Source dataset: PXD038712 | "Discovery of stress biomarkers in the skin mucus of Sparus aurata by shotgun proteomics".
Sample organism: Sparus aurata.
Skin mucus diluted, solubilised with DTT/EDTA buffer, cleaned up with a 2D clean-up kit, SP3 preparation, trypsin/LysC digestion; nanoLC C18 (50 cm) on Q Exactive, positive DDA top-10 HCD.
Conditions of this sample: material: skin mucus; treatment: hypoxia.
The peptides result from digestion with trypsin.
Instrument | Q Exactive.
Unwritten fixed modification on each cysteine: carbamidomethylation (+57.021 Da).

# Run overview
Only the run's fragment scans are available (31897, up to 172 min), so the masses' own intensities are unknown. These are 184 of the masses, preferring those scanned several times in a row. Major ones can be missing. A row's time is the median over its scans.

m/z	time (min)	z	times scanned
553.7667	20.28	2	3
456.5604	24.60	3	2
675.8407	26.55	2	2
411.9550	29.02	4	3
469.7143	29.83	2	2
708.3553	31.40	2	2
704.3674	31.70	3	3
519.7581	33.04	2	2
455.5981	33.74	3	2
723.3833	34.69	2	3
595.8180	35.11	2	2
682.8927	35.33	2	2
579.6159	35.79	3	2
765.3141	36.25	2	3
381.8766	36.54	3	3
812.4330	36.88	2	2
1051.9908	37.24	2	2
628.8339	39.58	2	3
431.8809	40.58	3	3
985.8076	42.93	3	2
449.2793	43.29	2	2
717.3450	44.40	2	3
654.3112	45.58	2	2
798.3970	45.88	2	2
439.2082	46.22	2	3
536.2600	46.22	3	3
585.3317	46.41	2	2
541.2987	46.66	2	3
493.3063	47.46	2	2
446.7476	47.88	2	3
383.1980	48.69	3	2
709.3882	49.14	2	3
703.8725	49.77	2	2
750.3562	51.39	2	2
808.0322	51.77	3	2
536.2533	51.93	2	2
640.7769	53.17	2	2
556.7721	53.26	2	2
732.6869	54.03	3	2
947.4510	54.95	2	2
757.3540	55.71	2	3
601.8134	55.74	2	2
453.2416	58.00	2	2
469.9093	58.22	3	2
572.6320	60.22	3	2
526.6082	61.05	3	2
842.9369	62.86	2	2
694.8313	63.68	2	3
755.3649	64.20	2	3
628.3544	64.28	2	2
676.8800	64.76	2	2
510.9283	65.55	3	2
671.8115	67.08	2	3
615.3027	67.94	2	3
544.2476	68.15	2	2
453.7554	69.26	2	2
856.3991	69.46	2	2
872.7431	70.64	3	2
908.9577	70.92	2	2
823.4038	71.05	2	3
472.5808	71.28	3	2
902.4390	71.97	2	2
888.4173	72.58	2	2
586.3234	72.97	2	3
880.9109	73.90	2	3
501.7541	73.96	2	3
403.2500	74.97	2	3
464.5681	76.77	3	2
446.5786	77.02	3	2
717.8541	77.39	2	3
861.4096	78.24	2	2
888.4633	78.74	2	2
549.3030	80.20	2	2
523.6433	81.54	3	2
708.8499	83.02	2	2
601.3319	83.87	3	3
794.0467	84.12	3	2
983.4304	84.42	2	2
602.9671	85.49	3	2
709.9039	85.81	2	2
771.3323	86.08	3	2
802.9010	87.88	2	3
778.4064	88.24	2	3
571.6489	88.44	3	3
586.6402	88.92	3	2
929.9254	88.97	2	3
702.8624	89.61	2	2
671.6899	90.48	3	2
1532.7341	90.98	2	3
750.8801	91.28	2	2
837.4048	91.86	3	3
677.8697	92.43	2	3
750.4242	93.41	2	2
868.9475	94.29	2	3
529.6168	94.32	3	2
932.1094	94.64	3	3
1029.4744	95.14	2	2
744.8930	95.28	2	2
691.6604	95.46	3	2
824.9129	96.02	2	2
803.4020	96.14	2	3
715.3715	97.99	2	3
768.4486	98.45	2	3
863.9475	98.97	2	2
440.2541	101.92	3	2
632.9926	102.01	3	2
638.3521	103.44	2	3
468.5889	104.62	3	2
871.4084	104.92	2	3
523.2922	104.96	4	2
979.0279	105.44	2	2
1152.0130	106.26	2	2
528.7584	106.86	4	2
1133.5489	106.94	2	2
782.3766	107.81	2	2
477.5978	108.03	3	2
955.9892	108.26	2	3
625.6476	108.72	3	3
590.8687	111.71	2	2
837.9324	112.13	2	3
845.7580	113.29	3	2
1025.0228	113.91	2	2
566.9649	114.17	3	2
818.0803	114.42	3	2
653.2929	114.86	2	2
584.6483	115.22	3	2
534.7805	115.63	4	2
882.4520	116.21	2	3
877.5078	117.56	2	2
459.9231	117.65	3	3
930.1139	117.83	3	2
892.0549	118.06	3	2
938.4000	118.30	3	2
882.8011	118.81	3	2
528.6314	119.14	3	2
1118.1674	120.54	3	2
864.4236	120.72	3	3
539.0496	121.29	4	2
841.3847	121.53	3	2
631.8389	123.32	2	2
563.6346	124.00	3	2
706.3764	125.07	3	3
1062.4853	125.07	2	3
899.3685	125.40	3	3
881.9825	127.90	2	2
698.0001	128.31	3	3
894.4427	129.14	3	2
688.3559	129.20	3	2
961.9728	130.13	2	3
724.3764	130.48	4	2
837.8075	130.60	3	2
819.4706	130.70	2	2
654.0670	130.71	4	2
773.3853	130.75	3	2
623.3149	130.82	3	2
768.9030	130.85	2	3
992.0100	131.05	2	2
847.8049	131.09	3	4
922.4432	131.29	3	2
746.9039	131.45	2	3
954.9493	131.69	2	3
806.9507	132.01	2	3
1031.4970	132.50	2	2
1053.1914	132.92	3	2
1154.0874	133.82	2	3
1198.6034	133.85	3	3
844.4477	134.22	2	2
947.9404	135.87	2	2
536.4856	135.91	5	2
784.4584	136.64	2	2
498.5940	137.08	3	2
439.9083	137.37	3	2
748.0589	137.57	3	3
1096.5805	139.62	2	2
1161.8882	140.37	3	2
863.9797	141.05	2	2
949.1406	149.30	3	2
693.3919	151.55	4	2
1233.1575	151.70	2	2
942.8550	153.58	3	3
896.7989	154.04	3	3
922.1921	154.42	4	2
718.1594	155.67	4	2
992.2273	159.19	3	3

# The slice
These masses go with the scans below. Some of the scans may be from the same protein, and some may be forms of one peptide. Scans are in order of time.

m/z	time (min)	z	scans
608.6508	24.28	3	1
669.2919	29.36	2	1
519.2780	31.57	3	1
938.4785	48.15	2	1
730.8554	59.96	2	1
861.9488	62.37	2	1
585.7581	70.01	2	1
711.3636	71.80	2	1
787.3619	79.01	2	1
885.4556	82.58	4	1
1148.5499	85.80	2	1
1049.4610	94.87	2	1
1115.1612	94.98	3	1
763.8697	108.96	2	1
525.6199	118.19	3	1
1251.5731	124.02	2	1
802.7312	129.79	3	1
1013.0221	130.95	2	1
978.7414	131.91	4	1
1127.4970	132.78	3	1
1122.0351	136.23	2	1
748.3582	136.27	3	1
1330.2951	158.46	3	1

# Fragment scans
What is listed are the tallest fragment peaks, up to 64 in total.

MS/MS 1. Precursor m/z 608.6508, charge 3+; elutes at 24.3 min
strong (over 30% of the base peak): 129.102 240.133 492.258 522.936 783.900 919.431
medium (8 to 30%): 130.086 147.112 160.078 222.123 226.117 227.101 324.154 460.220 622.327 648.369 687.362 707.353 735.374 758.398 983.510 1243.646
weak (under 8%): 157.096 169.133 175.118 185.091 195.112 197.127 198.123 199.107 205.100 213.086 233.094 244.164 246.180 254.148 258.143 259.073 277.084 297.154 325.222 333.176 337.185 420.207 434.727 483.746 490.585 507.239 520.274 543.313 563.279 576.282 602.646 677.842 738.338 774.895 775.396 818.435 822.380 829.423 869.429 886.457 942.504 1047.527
Matched peaks:
  129.102 y1-H2O
  783.900 y15^2+
  522.936 y15^3+
  240.133 b2-H2O
  919.431 y9
  622.327 y12^2+
  735.374 y14^2+
  147.112 y1
  324.154 internal-PPE
  648.369 internal-PPEPVK
  460.220 y9^2+
  707.353 y7
  130.086 y1-NH3
  1243.646 y12
  490.585 y14^3+
  520.274 internal-PPEPV
  507.239 y5
  1047.527 y10
  325.222 internal-PVK
  822.380 y8
  258.143 b2
  677.842 y13-H2O^2+
  775.396 b15^2+ isotope
  602.646 precursor-H2O^3+
  420.207 y4
  337.185 b3-H2O
  563.279 b5-H2O
  333.176 y3
  774.895 b15^2+
Top hit: EKPPEPVKPDVTSSGEK (very high, 99%)
Source protein: Cysteine and histidine-rich domain-containing protein 1 (CHORDC1, A0A671VPM1)

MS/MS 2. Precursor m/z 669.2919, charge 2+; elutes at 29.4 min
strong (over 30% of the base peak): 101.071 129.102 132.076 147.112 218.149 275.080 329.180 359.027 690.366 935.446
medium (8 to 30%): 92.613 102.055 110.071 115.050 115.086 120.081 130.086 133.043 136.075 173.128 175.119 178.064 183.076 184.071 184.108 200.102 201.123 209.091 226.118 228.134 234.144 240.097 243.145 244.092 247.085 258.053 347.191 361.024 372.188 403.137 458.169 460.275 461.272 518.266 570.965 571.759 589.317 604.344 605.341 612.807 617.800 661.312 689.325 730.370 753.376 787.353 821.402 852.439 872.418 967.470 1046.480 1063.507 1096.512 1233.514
Matched peaks:
  129.102 y1-H2O
  147.112 y1
  275.080 b2
  935.446 y8
  218.149 y2
  690.366 y6
  101.071 immonium Q
  329.180 y3-H2O
  347.191 y3
  130.086 y1-NH3
  460.275 y4
  821.402 y7
  1046.480 y9-NH3
  133.043 immonium C(cam)
  1063.507 y9
  102.055 immonium E
  589.317 y5
  403.137 b3
  247.085 a2
  201.123 y2-NH3
  258.053 b2-NH3
Top hit: NCQNMTEIEAK (very high, 99%)
Source protein: Talin 1 (TLN1, A0A671YKN7)
Probable second peptide in the scan: NKEDVYENLSK [z=2] - y2 234.144, b2 243.145, b3 372.188, y4 461.272, y6 753.376, y7 852.439, y8 967.470, y9 1096.512

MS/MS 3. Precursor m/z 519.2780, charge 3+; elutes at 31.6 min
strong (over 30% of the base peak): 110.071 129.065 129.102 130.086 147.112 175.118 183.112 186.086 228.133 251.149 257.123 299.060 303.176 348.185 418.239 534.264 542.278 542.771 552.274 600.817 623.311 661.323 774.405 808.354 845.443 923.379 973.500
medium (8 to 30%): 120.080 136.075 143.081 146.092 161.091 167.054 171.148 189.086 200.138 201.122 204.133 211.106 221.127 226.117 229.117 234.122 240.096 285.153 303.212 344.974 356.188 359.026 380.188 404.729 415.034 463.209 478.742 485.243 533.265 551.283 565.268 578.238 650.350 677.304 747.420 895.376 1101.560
Matched peaks:
  257.123 b3
  129.102 y1-H2O
  129.065 b2
  542.771 y9-NH3^2+
  661.323 y5
  147.112 y1
  600.817 y10^2+
  845.443 y7
  774.405 y6
  973.500 y8
  542.278 y9-H2O^2+
  130.086 y1-NH3
  418.239 y3
  533.265 y4
  650.350 y11^2+
  303.212 y2
  551.283 y9^2+
  356.188 b4
  240.096 b3-NH3
  1101.560 y9
  478.742 y8-NH3^2+
  285.153 internal-GQV
Top hit: AGQVVQQALQDDRK (very high, 99%)
Source protein: Inositol-1-monophosphatase (IMPA1, A0A671Z4X4)
Probable second peptide in the scan: LHETAAM(ox)AAQHSMVDDGSGK [z=4] - y2 204.133, b2 251.149, y4 348.185, b3 380.188, y5 463.209, b5 552.274, y6 578.238, b6 623.311, y7 677.304, y9 895.376

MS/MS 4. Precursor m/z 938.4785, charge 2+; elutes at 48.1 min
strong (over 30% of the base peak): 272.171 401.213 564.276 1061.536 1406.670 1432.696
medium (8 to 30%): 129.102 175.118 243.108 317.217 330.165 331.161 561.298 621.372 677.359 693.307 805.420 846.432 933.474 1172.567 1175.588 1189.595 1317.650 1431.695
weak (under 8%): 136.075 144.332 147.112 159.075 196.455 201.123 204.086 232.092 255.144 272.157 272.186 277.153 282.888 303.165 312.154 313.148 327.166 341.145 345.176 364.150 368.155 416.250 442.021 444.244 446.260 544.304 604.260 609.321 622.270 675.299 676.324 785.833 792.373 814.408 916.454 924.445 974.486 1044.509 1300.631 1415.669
Matched peaks: no assignments
Top hit: unidentified

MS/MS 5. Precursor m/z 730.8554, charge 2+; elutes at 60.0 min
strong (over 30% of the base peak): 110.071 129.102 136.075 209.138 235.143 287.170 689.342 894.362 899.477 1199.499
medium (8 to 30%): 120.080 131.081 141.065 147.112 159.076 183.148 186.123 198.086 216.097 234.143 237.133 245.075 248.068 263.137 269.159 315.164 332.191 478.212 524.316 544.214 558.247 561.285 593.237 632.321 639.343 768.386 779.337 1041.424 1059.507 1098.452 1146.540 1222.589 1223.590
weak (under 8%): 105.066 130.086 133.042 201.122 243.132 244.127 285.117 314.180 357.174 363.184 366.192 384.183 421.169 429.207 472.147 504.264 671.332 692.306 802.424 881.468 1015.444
Matched peaks:
  899.477 y9
  689.342 y7
  287.170 a4
  198.086 b3-H2O
  1146.540 y11
  561.285 y5
  159.076 b2
  632.321 y6
  1059.507 y10
  315.164 b4
  524.316 internal-PIGAGK
  544.214 b6-H2O
  141.065 b2-H2O
  216.097 b3
  131.081 a2
  133.042 immonium C(cam)
  802.424 y8
  244.127 internal-GVS
  881.468 y9-H2O
  243.132 y2-H2O
  671.332 y7-H2O
  384.183 b5-H2O
  504.264 y4
  314.180 internal-GAGK
Top hit: GTGVSCPIGAGKDEL (very high, 99%)
Source protein: Mitochondrial peptide methionine sulfoxide reductase (msrab, A0A671VAG4)
Probable second peptide in the scan: YVTGFDSVDDESK [z=2] - y1 147.112, y2 234.143, b2 263.137, y3 363.184, y4 478.212, y5 593.237, y6 692.306, y7 779.337, y8 894.362, y9 1041.424, y10 1098.452, y11 1199.499

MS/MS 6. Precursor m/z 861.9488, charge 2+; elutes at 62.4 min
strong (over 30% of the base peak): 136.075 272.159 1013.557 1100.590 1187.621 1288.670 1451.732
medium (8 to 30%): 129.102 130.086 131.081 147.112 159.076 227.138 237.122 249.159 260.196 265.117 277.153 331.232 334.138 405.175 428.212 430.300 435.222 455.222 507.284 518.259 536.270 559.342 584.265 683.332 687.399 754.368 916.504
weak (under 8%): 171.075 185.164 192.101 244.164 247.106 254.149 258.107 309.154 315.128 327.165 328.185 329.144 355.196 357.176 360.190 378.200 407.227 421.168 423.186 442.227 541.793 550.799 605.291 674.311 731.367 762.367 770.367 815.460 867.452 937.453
Matched peaks:
  1013.557 y9
  272.159 b3
  1187.621 y11
  1288.670 y12
  1100.590 y10
  136.075 immonium Y
  1451.732 y13
  159.076 b2
  147.112 y1
  331.232 y3
  265.117 internal-YT
  584.265 internal-PTQQE
  430.300 y4
  687.399 y6
  249.159 internal-IY-CO
  683.332 internal-PTQQEV
  129.102 y1-H2O
  507.284 y9^2+
  237.122 internal-YT-CO
  277.153 internal-IY
  260.196 y2
  131.081 a2
  428.212 internal-QEVA
  559.342 y5
  130.086 y1-NH3
  536.270 b5
  455.222 internal-PTQQ
  435.222 b4
  916.504 y8
  518.259 b5-H2O
  407.227 a4
  247.106 internal-YT-H2O
  605.291 b6-H2O
  327.165 internal-PTQ
  378.200 internal-IYT
  244.164 a3
  815.460 y7
  360.190 internal-IYT-H2O
  258.107 internal-QE
  541.793 y10-H2O^2+
  309.154 internal-PTQ-H2O
  550.799 y10^2+
  254.149 b3-H2O
  357.176 internal-QEV
Top hit: SAIYTSSPTQQEVALK (very high, 99%)
Source protein: Mitochondrial peptide methionine sulfoxide reductase (msrab, A0A671VAG4)

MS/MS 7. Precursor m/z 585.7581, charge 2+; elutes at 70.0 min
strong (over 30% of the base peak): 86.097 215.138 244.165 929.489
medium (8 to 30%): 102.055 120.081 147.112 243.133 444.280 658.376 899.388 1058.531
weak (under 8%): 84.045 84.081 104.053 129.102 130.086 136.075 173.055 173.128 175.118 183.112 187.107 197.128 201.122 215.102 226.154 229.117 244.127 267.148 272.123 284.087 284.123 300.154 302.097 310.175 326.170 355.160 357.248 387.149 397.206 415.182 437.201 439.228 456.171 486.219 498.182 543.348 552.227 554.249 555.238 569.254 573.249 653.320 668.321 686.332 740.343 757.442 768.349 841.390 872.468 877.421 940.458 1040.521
Matched peaks:
  899.388 y7
  768.349 y6
  272.123 b3
  653.320 y5
  136.075 immonium Y
  173.055 b2
  439.228 y3
  554.249 y4
  175.118 y1
  244.127 a3
  104.053 immonium M
Top hit: DGVMDVDTYR (high, 90%)
Source protein: Complement component C9 (c9, A0A671XHX8)

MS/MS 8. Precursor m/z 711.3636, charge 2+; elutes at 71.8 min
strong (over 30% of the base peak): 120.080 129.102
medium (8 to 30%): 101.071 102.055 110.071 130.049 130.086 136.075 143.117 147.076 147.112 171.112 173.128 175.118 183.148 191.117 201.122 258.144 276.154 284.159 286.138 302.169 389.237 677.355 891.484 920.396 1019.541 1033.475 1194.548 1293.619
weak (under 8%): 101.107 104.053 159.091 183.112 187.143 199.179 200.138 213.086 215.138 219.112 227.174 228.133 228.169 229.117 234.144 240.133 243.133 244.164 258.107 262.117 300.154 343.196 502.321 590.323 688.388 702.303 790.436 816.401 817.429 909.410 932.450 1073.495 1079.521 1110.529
Matched peaks:
  129.102 y1-H2O
  120.080 immonium F
  147.112 y1
  1194.548 y10
  130.086 y1-NH3
  258.144 y2-H2O
  276.154 y2
  1033.475 b9
  102.055 immonium E
  920.396 b8
  1293.619 y11
  389.237 y3
  502.321 y4
  817.429 y7
  228.169 b2
  1079.521 y9
  343.196 b3
  101.107 a1
  300.154 internal-GEL
  932.450 y8
  688.388 y6
Top hit: KVDFDEGELLEK (very high, 99%)
Source protein: Eukaryotic translation initiation factor 2 subunit 2 (EIF2S2, A0A671VTR2)

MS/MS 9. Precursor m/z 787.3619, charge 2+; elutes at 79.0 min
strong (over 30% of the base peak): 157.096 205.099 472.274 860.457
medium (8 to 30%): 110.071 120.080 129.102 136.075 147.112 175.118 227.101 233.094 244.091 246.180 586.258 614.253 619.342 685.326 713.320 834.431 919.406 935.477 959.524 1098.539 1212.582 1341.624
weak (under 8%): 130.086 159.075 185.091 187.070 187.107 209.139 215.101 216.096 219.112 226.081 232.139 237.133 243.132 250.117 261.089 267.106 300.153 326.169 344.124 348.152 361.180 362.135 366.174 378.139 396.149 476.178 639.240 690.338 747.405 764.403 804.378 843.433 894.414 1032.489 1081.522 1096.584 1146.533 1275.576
Matched peaks:
  472.274 y4
  205.099 a2
  233.094 b2
  935.477 y8
  619.342 y5
  246.180 y2
  834.431 y7
  136.075 immonium Y
  147.112 y1
  120.080 immonium F
  1212.582 y10
  1098.539 y9
  129.102 y1-H2O
  1341.624 y11
  326.169 internal-PEV
  362.135 b3
  130.086 y1-NH3
  639.240 b5
  476.178 b4
  344.124 b3-H2O
  747.405 y6
  1081.522 y9-NH3
Top hit: TMENYTSQFPEVK (very high, 99%)
Source protein: Bridging integrator 2b (bin2b, A0A671V3D0)

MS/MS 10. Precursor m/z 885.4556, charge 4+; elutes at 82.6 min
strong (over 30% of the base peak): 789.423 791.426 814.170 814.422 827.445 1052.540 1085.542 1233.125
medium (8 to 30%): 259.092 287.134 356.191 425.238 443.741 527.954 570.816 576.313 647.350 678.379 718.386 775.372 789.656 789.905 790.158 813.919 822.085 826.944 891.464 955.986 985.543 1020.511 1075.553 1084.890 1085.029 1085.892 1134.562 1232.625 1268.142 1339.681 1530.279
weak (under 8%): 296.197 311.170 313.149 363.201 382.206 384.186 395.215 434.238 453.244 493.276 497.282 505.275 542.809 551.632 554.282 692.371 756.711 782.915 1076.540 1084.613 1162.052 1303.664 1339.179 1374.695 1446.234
Matched peaks:
  791.426 y15^2+
  1233.125 y23^2+ isotope
  1052.540 y32^3+
  827.445 y16^2+ isotope
  826.944 y16^2+
  1232.625 y23^2+
  1020.511 y19^2+
  1085.029 y20^2+
  955.986 y18^2+
  891.464 y17^2+
  1084.890 y33^3+
  527.954 y15^3+
  287.134 b4
  1339.681 y26^2+ isotope
  822.085 y23^3+
  1134.562 y21^2+
  678.379 y13^2+
  1075.553 b14
  1268.142 y24^2+
  570.816 y11^2+
  356.191 a5
  259.092 internal-EE
  425.238 internal-PVVE
  551.632 y16^3+
  1374.695 y27^2+
  384.186 b5
  1303.664 y25^2+
  497.282 y5
  434.238 internal-PPPAA
  296.197 internal-PVV
  505.275 internal-PPPAAA
  363.201 internal-APPP
  311.170 internal-PAAA
  1339.179 y26^2+
  782.915 y15-NH3^2+
  382.206 internal-PAAAA
  756.711 y21^3+
  453.244 internal-PAAAAA
  554.282 internal-PVVEE
Top hit: SGAAPPPAAAAAAAPVVEEEEAPESKPAGVYRPPGAR (high, 90%)
Source protein: Carnitine deficiency-associated gene expressed in ventricle 3 (CDV3, A0A671XH40)

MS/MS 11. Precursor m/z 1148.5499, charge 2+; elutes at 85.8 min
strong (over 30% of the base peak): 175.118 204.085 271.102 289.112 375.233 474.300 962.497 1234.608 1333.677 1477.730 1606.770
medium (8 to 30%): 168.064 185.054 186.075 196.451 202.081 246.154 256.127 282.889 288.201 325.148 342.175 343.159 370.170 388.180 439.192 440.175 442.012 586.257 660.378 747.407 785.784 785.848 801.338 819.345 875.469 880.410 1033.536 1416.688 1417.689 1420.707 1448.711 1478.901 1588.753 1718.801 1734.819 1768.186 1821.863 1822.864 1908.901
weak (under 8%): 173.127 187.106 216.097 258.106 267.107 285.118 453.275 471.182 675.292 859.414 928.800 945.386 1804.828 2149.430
Matched peaks:
  1234.608 y11
  1477.730 y14
  375.233 y3
  1606.770 y15
  962.497 y8
  271.102 b3-H2O
  175.118 y1
  1333.677 y12
  474.300 y4
  289.112 b3
  1822.864 y17 isotope
  1908.901 y18
  1033.536 y9
  747.407 y6
  1420.707 y13
  1821.863 y17
  370.170 b4-H2O
  660.378 y5
  202.081 b2
  1734.819 y16
  875.469 y7
  288.201 y2
  801.338 b8-H2O
  819.345 b8
  1588.753 y15-H2O
  185.054 b2-NH3
  388.180 b4
  187.106 internal-SV
  216.097 internal-SQ
  258.106 internal-QE
  945.386 b10-H2O
  1804.828 y17-NH3
Top hit: SNSVSSQEGSVSNASQSWVSLR (high, 90%)
Source protein: Thioredoxin-interacting protein (TXNIP, A0A671WEV4)

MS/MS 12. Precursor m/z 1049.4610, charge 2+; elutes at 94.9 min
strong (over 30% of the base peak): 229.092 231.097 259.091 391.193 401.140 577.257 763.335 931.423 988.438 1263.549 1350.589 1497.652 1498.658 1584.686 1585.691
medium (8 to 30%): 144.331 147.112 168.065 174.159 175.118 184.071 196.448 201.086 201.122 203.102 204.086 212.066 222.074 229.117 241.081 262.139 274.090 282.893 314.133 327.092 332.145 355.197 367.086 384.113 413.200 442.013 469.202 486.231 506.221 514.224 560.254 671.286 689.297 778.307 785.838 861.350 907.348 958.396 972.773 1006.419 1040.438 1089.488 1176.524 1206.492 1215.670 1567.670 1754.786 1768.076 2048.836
Matched peaks:
  1585.691 y15 isotope
  1584.686 y15
  1350.589 y13
  391.193 y3
  401.140 b4
  1263.549 y12
  988.438 y9
  577.257 y5
  1498.658 y14 isotope
  1497.652 y14
  763.335 y6
  229.092 b2
  931.423 y8
  1089.488 y10
  1176.524 y11
  384.113 b4-NH3
  486.231 a5
  175.118 y1
  1567.670 y15-NH3
  1754.786 y17
  506.221 y4
  514.224 b5
  201.122 internal-IS
  327.092 b3-NH3
  212.066 b2-NH3
  1040.438 precursor-H2O^2+
Top hit: NNDGISFSSSTGPAWADSER (very high, 99%)
Source protein: Eukaryotic translation initiation factor 2 subunit 2 (EIF2S2, A0A671VTR2)

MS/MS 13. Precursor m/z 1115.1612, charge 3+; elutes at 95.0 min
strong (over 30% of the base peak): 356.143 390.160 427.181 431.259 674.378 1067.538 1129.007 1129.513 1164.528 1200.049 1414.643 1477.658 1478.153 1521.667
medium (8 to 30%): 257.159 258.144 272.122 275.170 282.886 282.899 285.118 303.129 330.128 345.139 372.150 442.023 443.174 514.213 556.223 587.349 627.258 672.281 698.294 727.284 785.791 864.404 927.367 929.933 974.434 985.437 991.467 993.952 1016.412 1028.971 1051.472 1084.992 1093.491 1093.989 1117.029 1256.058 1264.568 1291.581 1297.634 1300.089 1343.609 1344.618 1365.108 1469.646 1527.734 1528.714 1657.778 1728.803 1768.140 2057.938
Matched peaks:
  1478.153 y29^2+ isotope
  1129.513 y22^2+ isotope
  356.143 internal-PEE
  1414.643 y14
  390.160 b4
  431.259 y4
  674.378 y7
  1477.658 y29^2+
  427.181 internal-PEEA
  1200.049 y24^2+
  1164.528 y23^2+
  1129.007 y22^2+
  1264.568 y25^2+
  1344.618 y13 isotope
  556.223 internal-PEEAE
  1093.989 y21^2+ isotope
  1343.609 y13
  627.258 internal-PEEAEA
  991.467 y10
  303.129 b3
  258.144 y2-NH3
  372.150 b4-H2O
  330.128 internal-EEA
  1300.089 y26^2+
  1256.058 y25-NH3^2+
  272.122 internal-AEA
  285.118 b3-H2O
  1028.971 y20^2+
  443.174 internal-SPEE
  1016.412 b10
  587.349 y6
  275.170 y2
  927.367 b9-H2O
  1093.491 y21^2+
  727.284 b7-H2O
  257.159 y2-H2O
  864.404 y17^2+
  974.434 y10-NH3
  1527.734 y15
  1291.581 y26-NH3^2+
Top hit: SSQSPEEAEAAAEAEEAELATNHSDDSGVGVQK (very high, 99%)
Source protein: Bridging integrator 2b (bin2b, A0A671V3D0)

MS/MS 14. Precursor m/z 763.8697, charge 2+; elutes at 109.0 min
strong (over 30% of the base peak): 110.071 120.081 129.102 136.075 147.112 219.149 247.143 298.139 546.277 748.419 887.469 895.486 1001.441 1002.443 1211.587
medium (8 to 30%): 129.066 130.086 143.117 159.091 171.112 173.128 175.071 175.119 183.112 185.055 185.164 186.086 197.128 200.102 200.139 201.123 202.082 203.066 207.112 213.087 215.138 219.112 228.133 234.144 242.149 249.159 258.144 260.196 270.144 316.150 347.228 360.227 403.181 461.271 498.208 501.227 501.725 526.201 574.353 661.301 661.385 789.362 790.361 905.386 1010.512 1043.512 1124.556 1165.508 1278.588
Matched peaks:
  120.081 immonium F
  129.102 y1-H2O
  748.419 y7
  298.139 b3-H2O
  1211.587 y11
  147.112 y1
  895.486 y8
  1124.556 y10
  203.066 b2
  234.144 y2
  461.271 y4
  130.086 y1-NH3
  1010.512 y9
  661.385 y6
  347.228 y3
  316.150 b3
  175.071 a2
  403.181 b4
  185.055 b2-H2O
  574.353 y5
Top hit: DSLSNDFSSLNLSK (very high, 99%)
Source protein: Regulator of nonsense transcripts 2 (UPF2, A0A671Y960)

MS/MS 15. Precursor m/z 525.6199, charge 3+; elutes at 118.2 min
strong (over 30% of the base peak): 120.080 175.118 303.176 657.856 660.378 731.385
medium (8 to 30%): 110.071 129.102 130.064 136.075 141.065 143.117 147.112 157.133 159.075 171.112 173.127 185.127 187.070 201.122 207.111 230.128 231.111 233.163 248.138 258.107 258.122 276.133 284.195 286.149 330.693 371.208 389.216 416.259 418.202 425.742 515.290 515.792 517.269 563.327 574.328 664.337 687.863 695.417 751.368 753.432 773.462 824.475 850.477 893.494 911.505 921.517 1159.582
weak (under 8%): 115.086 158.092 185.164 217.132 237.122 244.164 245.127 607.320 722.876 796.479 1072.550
Matched peaks:
  303.176 y2
  120.080 immonium F
  731.385 y12^2+
  175.118 y1
  517.269 y4
  173.127 a2
  418.202 y3
  687.863 y11^2+
  751.368 y6
  664.337 y5
  201.122 b2
  824.475 b7
  753.432 b6
  911.505 b8
  286.149 y2-NH3
  893.494 b8-H2O
  796.479 a7
  158.092 y1-NH3
Top hit: LSIRPWASFVDQR (very high, 99%)
Source protein: PRA1 family protein (RABAC1, A0A671Z124)
Probable second peptide in the scan: QFLPFLQR [z=2] - b2 276.133, b3 389.216, y3 416.259, y4 563.327, y5 660.378, y6 773.462

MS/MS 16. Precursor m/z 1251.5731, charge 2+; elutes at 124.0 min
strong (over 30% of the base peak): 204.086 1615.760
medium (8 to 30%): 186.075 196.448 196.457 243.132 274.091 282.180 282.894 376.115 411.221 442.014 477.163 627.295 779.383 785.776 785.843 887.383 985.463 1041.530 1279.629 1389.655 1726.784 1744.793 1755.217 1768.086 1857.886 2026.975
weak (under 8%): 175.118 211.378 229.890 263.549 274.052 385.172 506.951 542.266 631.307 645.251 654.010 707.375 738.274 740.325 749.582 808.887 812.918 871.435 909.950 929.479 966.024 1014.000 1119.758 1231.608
Matched peaks:
  1615.760 y14
  411.221 internal-PALE
  1744.793 y15
  282.180 internal-PAL
  1389.655 y12
  985.463 y8
  376.115 b3
  887.383 b8
  1726.784 y15-H2O
  477.163 b4
  1857.886 y16
  631.307 internal-PEGTFV
  740.325 b7-H2O
  645.251 b6
  1231.608 y10
  707.375 y6
  385.172 internal-DTPA
Top hit: MEDTPALEPEGTFVDYQTTMVK (high, 90%)
Source protein: Talin 1 (TLN1, A0A671YKN7)

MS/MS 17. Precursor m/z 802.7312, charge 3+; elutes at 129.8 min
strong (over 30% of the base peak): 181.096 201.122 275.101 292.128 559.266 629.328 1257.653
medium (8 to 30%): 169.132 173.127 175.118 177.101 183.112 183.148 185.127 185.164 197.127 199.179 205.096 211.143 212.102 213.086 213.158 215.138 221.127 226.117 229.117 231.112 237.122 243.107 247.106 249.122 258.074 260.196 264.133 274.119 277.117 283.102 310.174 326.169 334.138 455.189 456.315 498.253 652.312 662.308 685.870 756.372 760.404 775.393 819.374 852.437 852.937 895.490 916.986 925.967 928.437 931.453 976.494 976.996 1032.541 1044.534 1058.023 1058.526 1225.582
Matched peaks:
  292.128 b2
  1257.653 y11
  629.328 y11^2+
  275.101 b2-NH3
  852.937 y15^2+ isotope
  498.253 y4
  895.490 y8
  1058.526 y18^2+ isotope
  852.437 y15^2+
  310.174 y2
  334.138 internal-GFE
  1032.541 y9
  976.996 y17^2+ isotope
  264.133 a2
  925.967 y16^2+
  685.870 y12^2+
  1058.023 y18^2+
  976.494 y17^2+
  274.119 b2-H2O
  455.189 b3
Top hit: YQYTFGFELPQHGQLVSTYK (very high, 99%)
Source protein: Thioredoxin-interacting protein (TXNIP, A0A671WEV4)

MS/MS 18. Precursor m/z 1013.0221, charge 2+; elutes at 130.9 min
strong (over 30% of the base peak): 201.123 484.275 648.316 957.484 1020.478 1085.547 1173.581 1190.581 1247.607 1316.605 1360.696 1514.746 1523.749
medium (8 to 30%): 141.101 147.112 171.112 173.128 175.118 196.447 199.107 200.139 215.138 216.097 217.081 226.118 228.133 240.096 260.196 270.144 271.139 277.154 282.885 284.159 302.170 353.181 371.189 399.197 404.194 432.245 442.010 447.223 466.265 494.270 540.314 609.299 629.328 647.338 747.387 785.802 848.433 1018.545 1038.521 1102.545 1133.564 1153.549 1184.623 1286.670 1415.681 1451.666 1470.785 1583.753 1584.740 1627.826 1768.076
Matched peaks:
  1247.607 y13
  201.123 b2
  1360.696 y14
  1523.749 y15
  1020.478 y10
  1190.581 y12
  648.316 y6
  484.275 b5-H2O
  371.189 b4-H2O
  284.159 internal-IST-H2O
  173.128 a2
  147.112 y1
  228.133 internal-IGG
  848.433 y8
  1133.564 y11
  432.245 y4
  260.196 y2
  302.170 internal-IST
  647.338 b6-H2O
  171.112 internal-IG
  215.138 internal-TL
  747.387 y7
  217.081 internal-DT
  277.154 internal-LY
  270.144 b3-H2O
Top hit: SISTLYIGGLGDTVTDGDLK (very high, 99%)
Source protein: Pre-mRNA-splicing factor RBM22 (RBM22, A0A671WLA3)

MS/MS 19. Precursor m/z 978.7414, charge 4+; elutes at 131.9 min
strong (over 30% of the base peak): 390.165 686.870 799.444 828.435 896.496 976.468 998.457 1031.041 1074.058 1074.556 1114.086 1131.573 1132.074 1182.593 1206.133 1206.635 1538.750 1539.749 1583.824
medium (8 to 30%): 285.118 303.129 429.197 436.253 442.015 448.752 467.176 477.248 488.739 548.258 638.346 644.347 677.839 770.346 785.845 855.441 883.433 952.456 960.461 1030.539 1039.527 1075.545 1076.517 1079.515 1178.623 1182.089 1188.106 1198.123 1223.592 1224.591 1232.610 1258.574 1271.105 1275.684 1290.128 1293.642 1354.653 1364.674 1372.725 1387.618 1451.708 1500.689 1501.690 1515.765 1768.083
Matched peaks: no assignments
Top hit: unknown

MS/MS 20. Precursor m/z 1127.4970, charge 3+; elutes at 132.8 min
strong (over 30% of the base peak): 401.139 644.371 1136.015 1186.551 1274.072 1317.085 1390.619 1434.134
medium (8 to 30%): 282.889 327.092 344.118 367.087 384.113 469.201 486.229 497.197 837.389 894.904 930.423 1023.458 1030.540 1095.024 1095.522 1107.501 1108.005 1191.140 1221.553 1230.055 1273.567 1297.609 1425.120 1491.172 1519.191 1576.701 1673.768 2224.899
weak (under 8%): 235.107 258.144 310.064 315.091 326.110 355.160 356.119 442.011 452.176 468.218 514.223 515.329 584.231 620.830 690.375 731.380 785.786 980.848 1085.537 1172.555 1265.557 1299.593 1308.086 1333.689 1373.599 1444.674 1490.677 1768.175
Relative to scan 12, the neutral mass is about 1282.56 Da heavier. The peaks in common include scan 12's b4 and b5. Moved by the same mass: that scan's y3 to 1673.768 (y13 here).
Matched peaks:
  1434.134 y25^2+
  1317.085 y23^2+
  1274.072 y22^2+ isotope
  401.139 b4
  1136.015 y19^2+
  1390.619 y24^2+
  644.371 y5
  1230.055 y21^2+
  1108.005 y18^2+ isotope
  1273.567 y22^2+
  837.389 y13^2+
  384.113 b4-NH3
  486.229 a5
  1519.191 y27^2+
  344.118 b3
  1491.172 y26^2+ isotope
  1107.501 y18^2+
  930.423 y15^2+
  327.092 b3-NH3
  894.904 y14^2+
  1023.458 y16^2+
  497.197 b5-NH3
  1673.768 y13
  1576.701 y28^2+
  1425.120 y25-H2O^2+
  258.144 internal-GIS
  514.223 b5
  584.231 b6-NH3
  1308.086 y23-H2O^2+
  235.107 internal-SF
  515.329 y4
  326.110 b3-H2O
  1490.677 y26^2+
Top hit: NNDGISFSSSTGPAWADSERDYTYDELLNR (high, 90%)
Source protein: Eukaryotic translation initiation factor 2 subunit 2 (EIF2S2, A0A671VTR2)

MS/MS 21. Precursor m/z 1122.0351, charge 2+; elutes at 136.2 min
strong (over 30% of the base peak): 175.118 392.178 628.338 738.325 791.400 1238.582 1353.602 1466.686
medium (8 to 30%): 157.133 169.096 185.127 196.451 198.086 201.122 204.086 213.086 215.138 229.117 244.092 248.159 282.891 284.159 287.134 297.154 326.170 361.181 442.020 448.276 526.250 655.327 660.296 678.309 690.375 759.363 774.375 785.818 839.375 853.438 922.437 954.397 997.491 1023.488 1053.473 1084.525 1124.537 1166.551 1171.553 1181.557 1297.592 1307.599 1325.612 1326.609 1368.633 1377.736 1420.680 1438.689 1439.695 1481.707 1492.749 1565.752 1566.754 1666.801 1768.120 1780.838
Matched peaks:
  738.325 y6
  954.397 y8
  1053.473 y9
  1368.633 y12
  839.375 y7
  284.159 b3-H2O
  1297.592 y11
  1166.551 y10
  215.138 b2
  1481.707 y13
  526.250 y4
Top hit: LTSMQNSLAMLVDTPDYSEK (very high, 99%)
Source protein: Conserved oligomeric Golgi complex subunit 7 (COG7, A0A671WGS4)

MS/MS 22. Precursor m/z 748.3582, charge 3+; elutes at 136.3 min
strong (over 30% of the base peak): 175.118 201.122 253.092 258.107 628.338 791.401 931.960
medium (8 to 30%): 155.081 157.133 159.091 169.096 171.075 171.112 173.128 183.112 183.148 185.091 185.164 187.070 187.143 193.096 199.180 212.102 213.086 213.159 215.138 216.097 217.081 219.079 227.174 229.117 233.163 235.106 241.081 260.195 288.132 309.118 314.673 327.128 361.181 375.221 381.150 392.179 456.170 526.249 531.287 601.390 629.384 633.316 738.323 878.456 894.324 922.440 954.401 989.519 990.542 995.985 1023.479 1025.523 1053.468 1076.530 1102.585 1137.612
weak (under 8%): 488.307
Same neutral mass as scan 21, in a different charge state and at about the same time. Recurring here: that scan's b2, y4, y6, y8 and y9.
Matched peaks:
  954.401 y8
  187.143 a2
  1053.468 y9
  738.323 y6
  215.138 b2
  526.249 y4
Top hit: LTSMQNSLAMLVDTPDYSEK (moderate, 80%); or DHQPCIIFMDEIDAIGGRR (very low, 5%)
More than one peptide fits the precursor and some of the fragments.
Source protein: Conserved oligomeric Golgi complex subunit 7 (COG7, A0A671WGS4), if the peptide is right

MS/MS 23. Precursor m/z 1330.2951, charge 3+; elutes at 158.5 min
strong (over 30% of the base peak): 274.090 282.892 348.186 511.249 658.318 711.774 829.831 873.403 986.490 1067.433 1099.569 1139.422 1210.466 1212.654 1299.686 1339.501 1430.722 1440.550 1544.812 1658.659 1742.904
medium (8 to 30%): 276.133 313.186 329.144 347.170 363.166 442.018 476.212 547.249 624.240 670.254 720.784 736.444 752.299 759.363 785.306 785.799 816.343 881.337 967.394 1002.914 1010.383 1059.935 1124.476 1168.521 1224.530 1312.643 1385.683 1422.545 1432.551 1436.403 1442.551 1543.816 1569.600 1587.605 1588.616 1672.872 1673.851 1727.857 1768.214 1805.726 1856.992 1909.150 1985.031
Matched peaks:
  1430.722 y12
  1299.686 y11
  986.490 y8
  873.403 y7
  1099.569 y9
  1339.501 b11
  1658.659 b14
  511.249 y4
  348.186 y3
  1742.904 y15
  829.831 b14^2+
  1067.433 b18^2+
  1139.422 b9
  1544.812 y13 isotope
  711.774 b12-H2O^2+
  1210.466 b10
  658.318 y5
  1440.550 b12
  1212.654 y10
  347.170 internal-AFQ
  759.363 y6
  1588.616 b13 isotope
  1543.816 y13
  1587.605 b13
  720.784 b12^2+
  785.799 b13-NH3^2+
  1002.914 b17^2+
  670.254 b11^2+
  967.394 b16^2+
  476.212 internal-FQAE
  1569.600 b13-H2O
  785.306 b13-H2O^2+
  1805.726 b15
  329.144 internal-QAE
  752.299 b6
  1010.383 b8
  276.133 internal-FQ
  1422.545 b12-H2O
  1985.031 y17
  624.240 b5
  313.186 internal-IAQ
  881.337 b7
  363.166 internal-NTF
Top hit: PEEMHQEEEAETFAFQAEIAQLMSLIINTFYSNK (very high, 99%)
Source protein: Heat shock protein 90, alpha (cytosolic), class B member 1 (HSP90AB1, A0A671UEE4)

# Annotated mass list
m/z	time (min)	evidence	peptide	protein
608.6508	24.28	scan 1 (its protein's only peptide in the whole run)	EKPPEPVKPDVTSSGEK	CHORDC1 (rests on one peptide)
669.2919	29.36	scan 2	NCQNMTEIEAK	TLN1
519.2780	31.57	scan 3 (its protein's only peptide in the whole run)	AGQVVQQALQDDRK	IMPA1 (rests on one peptide)
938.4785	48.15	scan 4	unassigned	-
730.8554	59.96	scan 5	GTGVSCPIGAGKDEL	msrab
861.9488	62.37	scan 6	SAIYTSSPTQQEVALK	msrab
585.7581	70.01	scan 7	DGVMDVDTYR	Complement component C9 (A0A671XHX8)
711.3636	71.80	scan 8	KVDFDEGELLEK	EIF2S2
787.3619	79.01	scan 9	TMENYTSQFPEVK	bin2b
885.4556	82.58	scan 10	SGAAPPPAAAAAAAPVVEEEEAPESKPAGVYRPPGAR	CDV3
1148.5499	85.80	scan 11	SNSVSSQEGSVSNASQSWVSLR	TXNIP
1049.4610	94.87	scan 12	NNDGISFSSSTGPAWADSER	EIF2S2
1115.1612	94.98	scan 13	SSQSPEEAEAAAEAEEAELATNHSDDSGVGVQK	bin2b
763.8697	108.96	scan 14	DSLSNDFSSLNLSK	UPF2
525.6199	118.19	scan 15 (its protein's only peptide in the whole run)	LSIRPWASFVDQR	RABAC1 (rests on one peptide)
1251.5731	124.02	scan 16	MEDTPALEPEGTFVDYQTTMVK	TLN1
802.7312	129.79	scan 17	YQYTFGFELPQHGQLVSTYK	TXNIP
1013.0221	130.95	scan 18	SISTLYIGGLGDTVTDGDLK	RBM22
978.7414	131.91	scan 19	unassigned	-
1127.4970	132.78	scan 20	NNDGISFSSSTGPAWADSERDYTYDELLNR	EIF2S2
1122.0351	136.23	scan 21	LTSMQNSLAMLVDTPDYSEK	COG7
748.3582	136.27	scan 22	LTSMQNSLAMLVDTPDYSEK (uncertain)	COG7, if the peptide is right
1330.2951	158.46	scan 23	PEEMHQEEEAETFAFQAEIAQLMSLIINTFYSNK	HSP90AB1

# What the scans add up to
- Scans 2 and 16: 2 peptides of Talin 1 (TLN1, A0A671YKN7). These scans cover residues 285-295 and 1809-1830 of its 2514 residues.
- Scans 5 and 6: 2 peptides of Mitochondrial peptide methionine sulfoxide reductase (msrab, A0A671VAG4). These scans cover residues 205-220 and 270-284 of its 284 residues.
- Scans 8, 12 and 20: 3 peptides of Eukaryotic translation initiation factor 2 subunit 2 (EIF2S2, A0A671VTR2). These scans cover residues 154-165 and 176-205 of its 356 residues.
- Scans 9 and 13: 2 peptides of Bridging integrator 2b (bin2b, A0A671V3D0). These scans cover residues 128-140 and 352-384 of its 568 residues.
- Scans 11 and 17: 2 peptides of Thioredoxin-interacting protein (TXNIP, A0A671WEV4). These scans cover residues 99-118 and 308-329 of its 396 residues.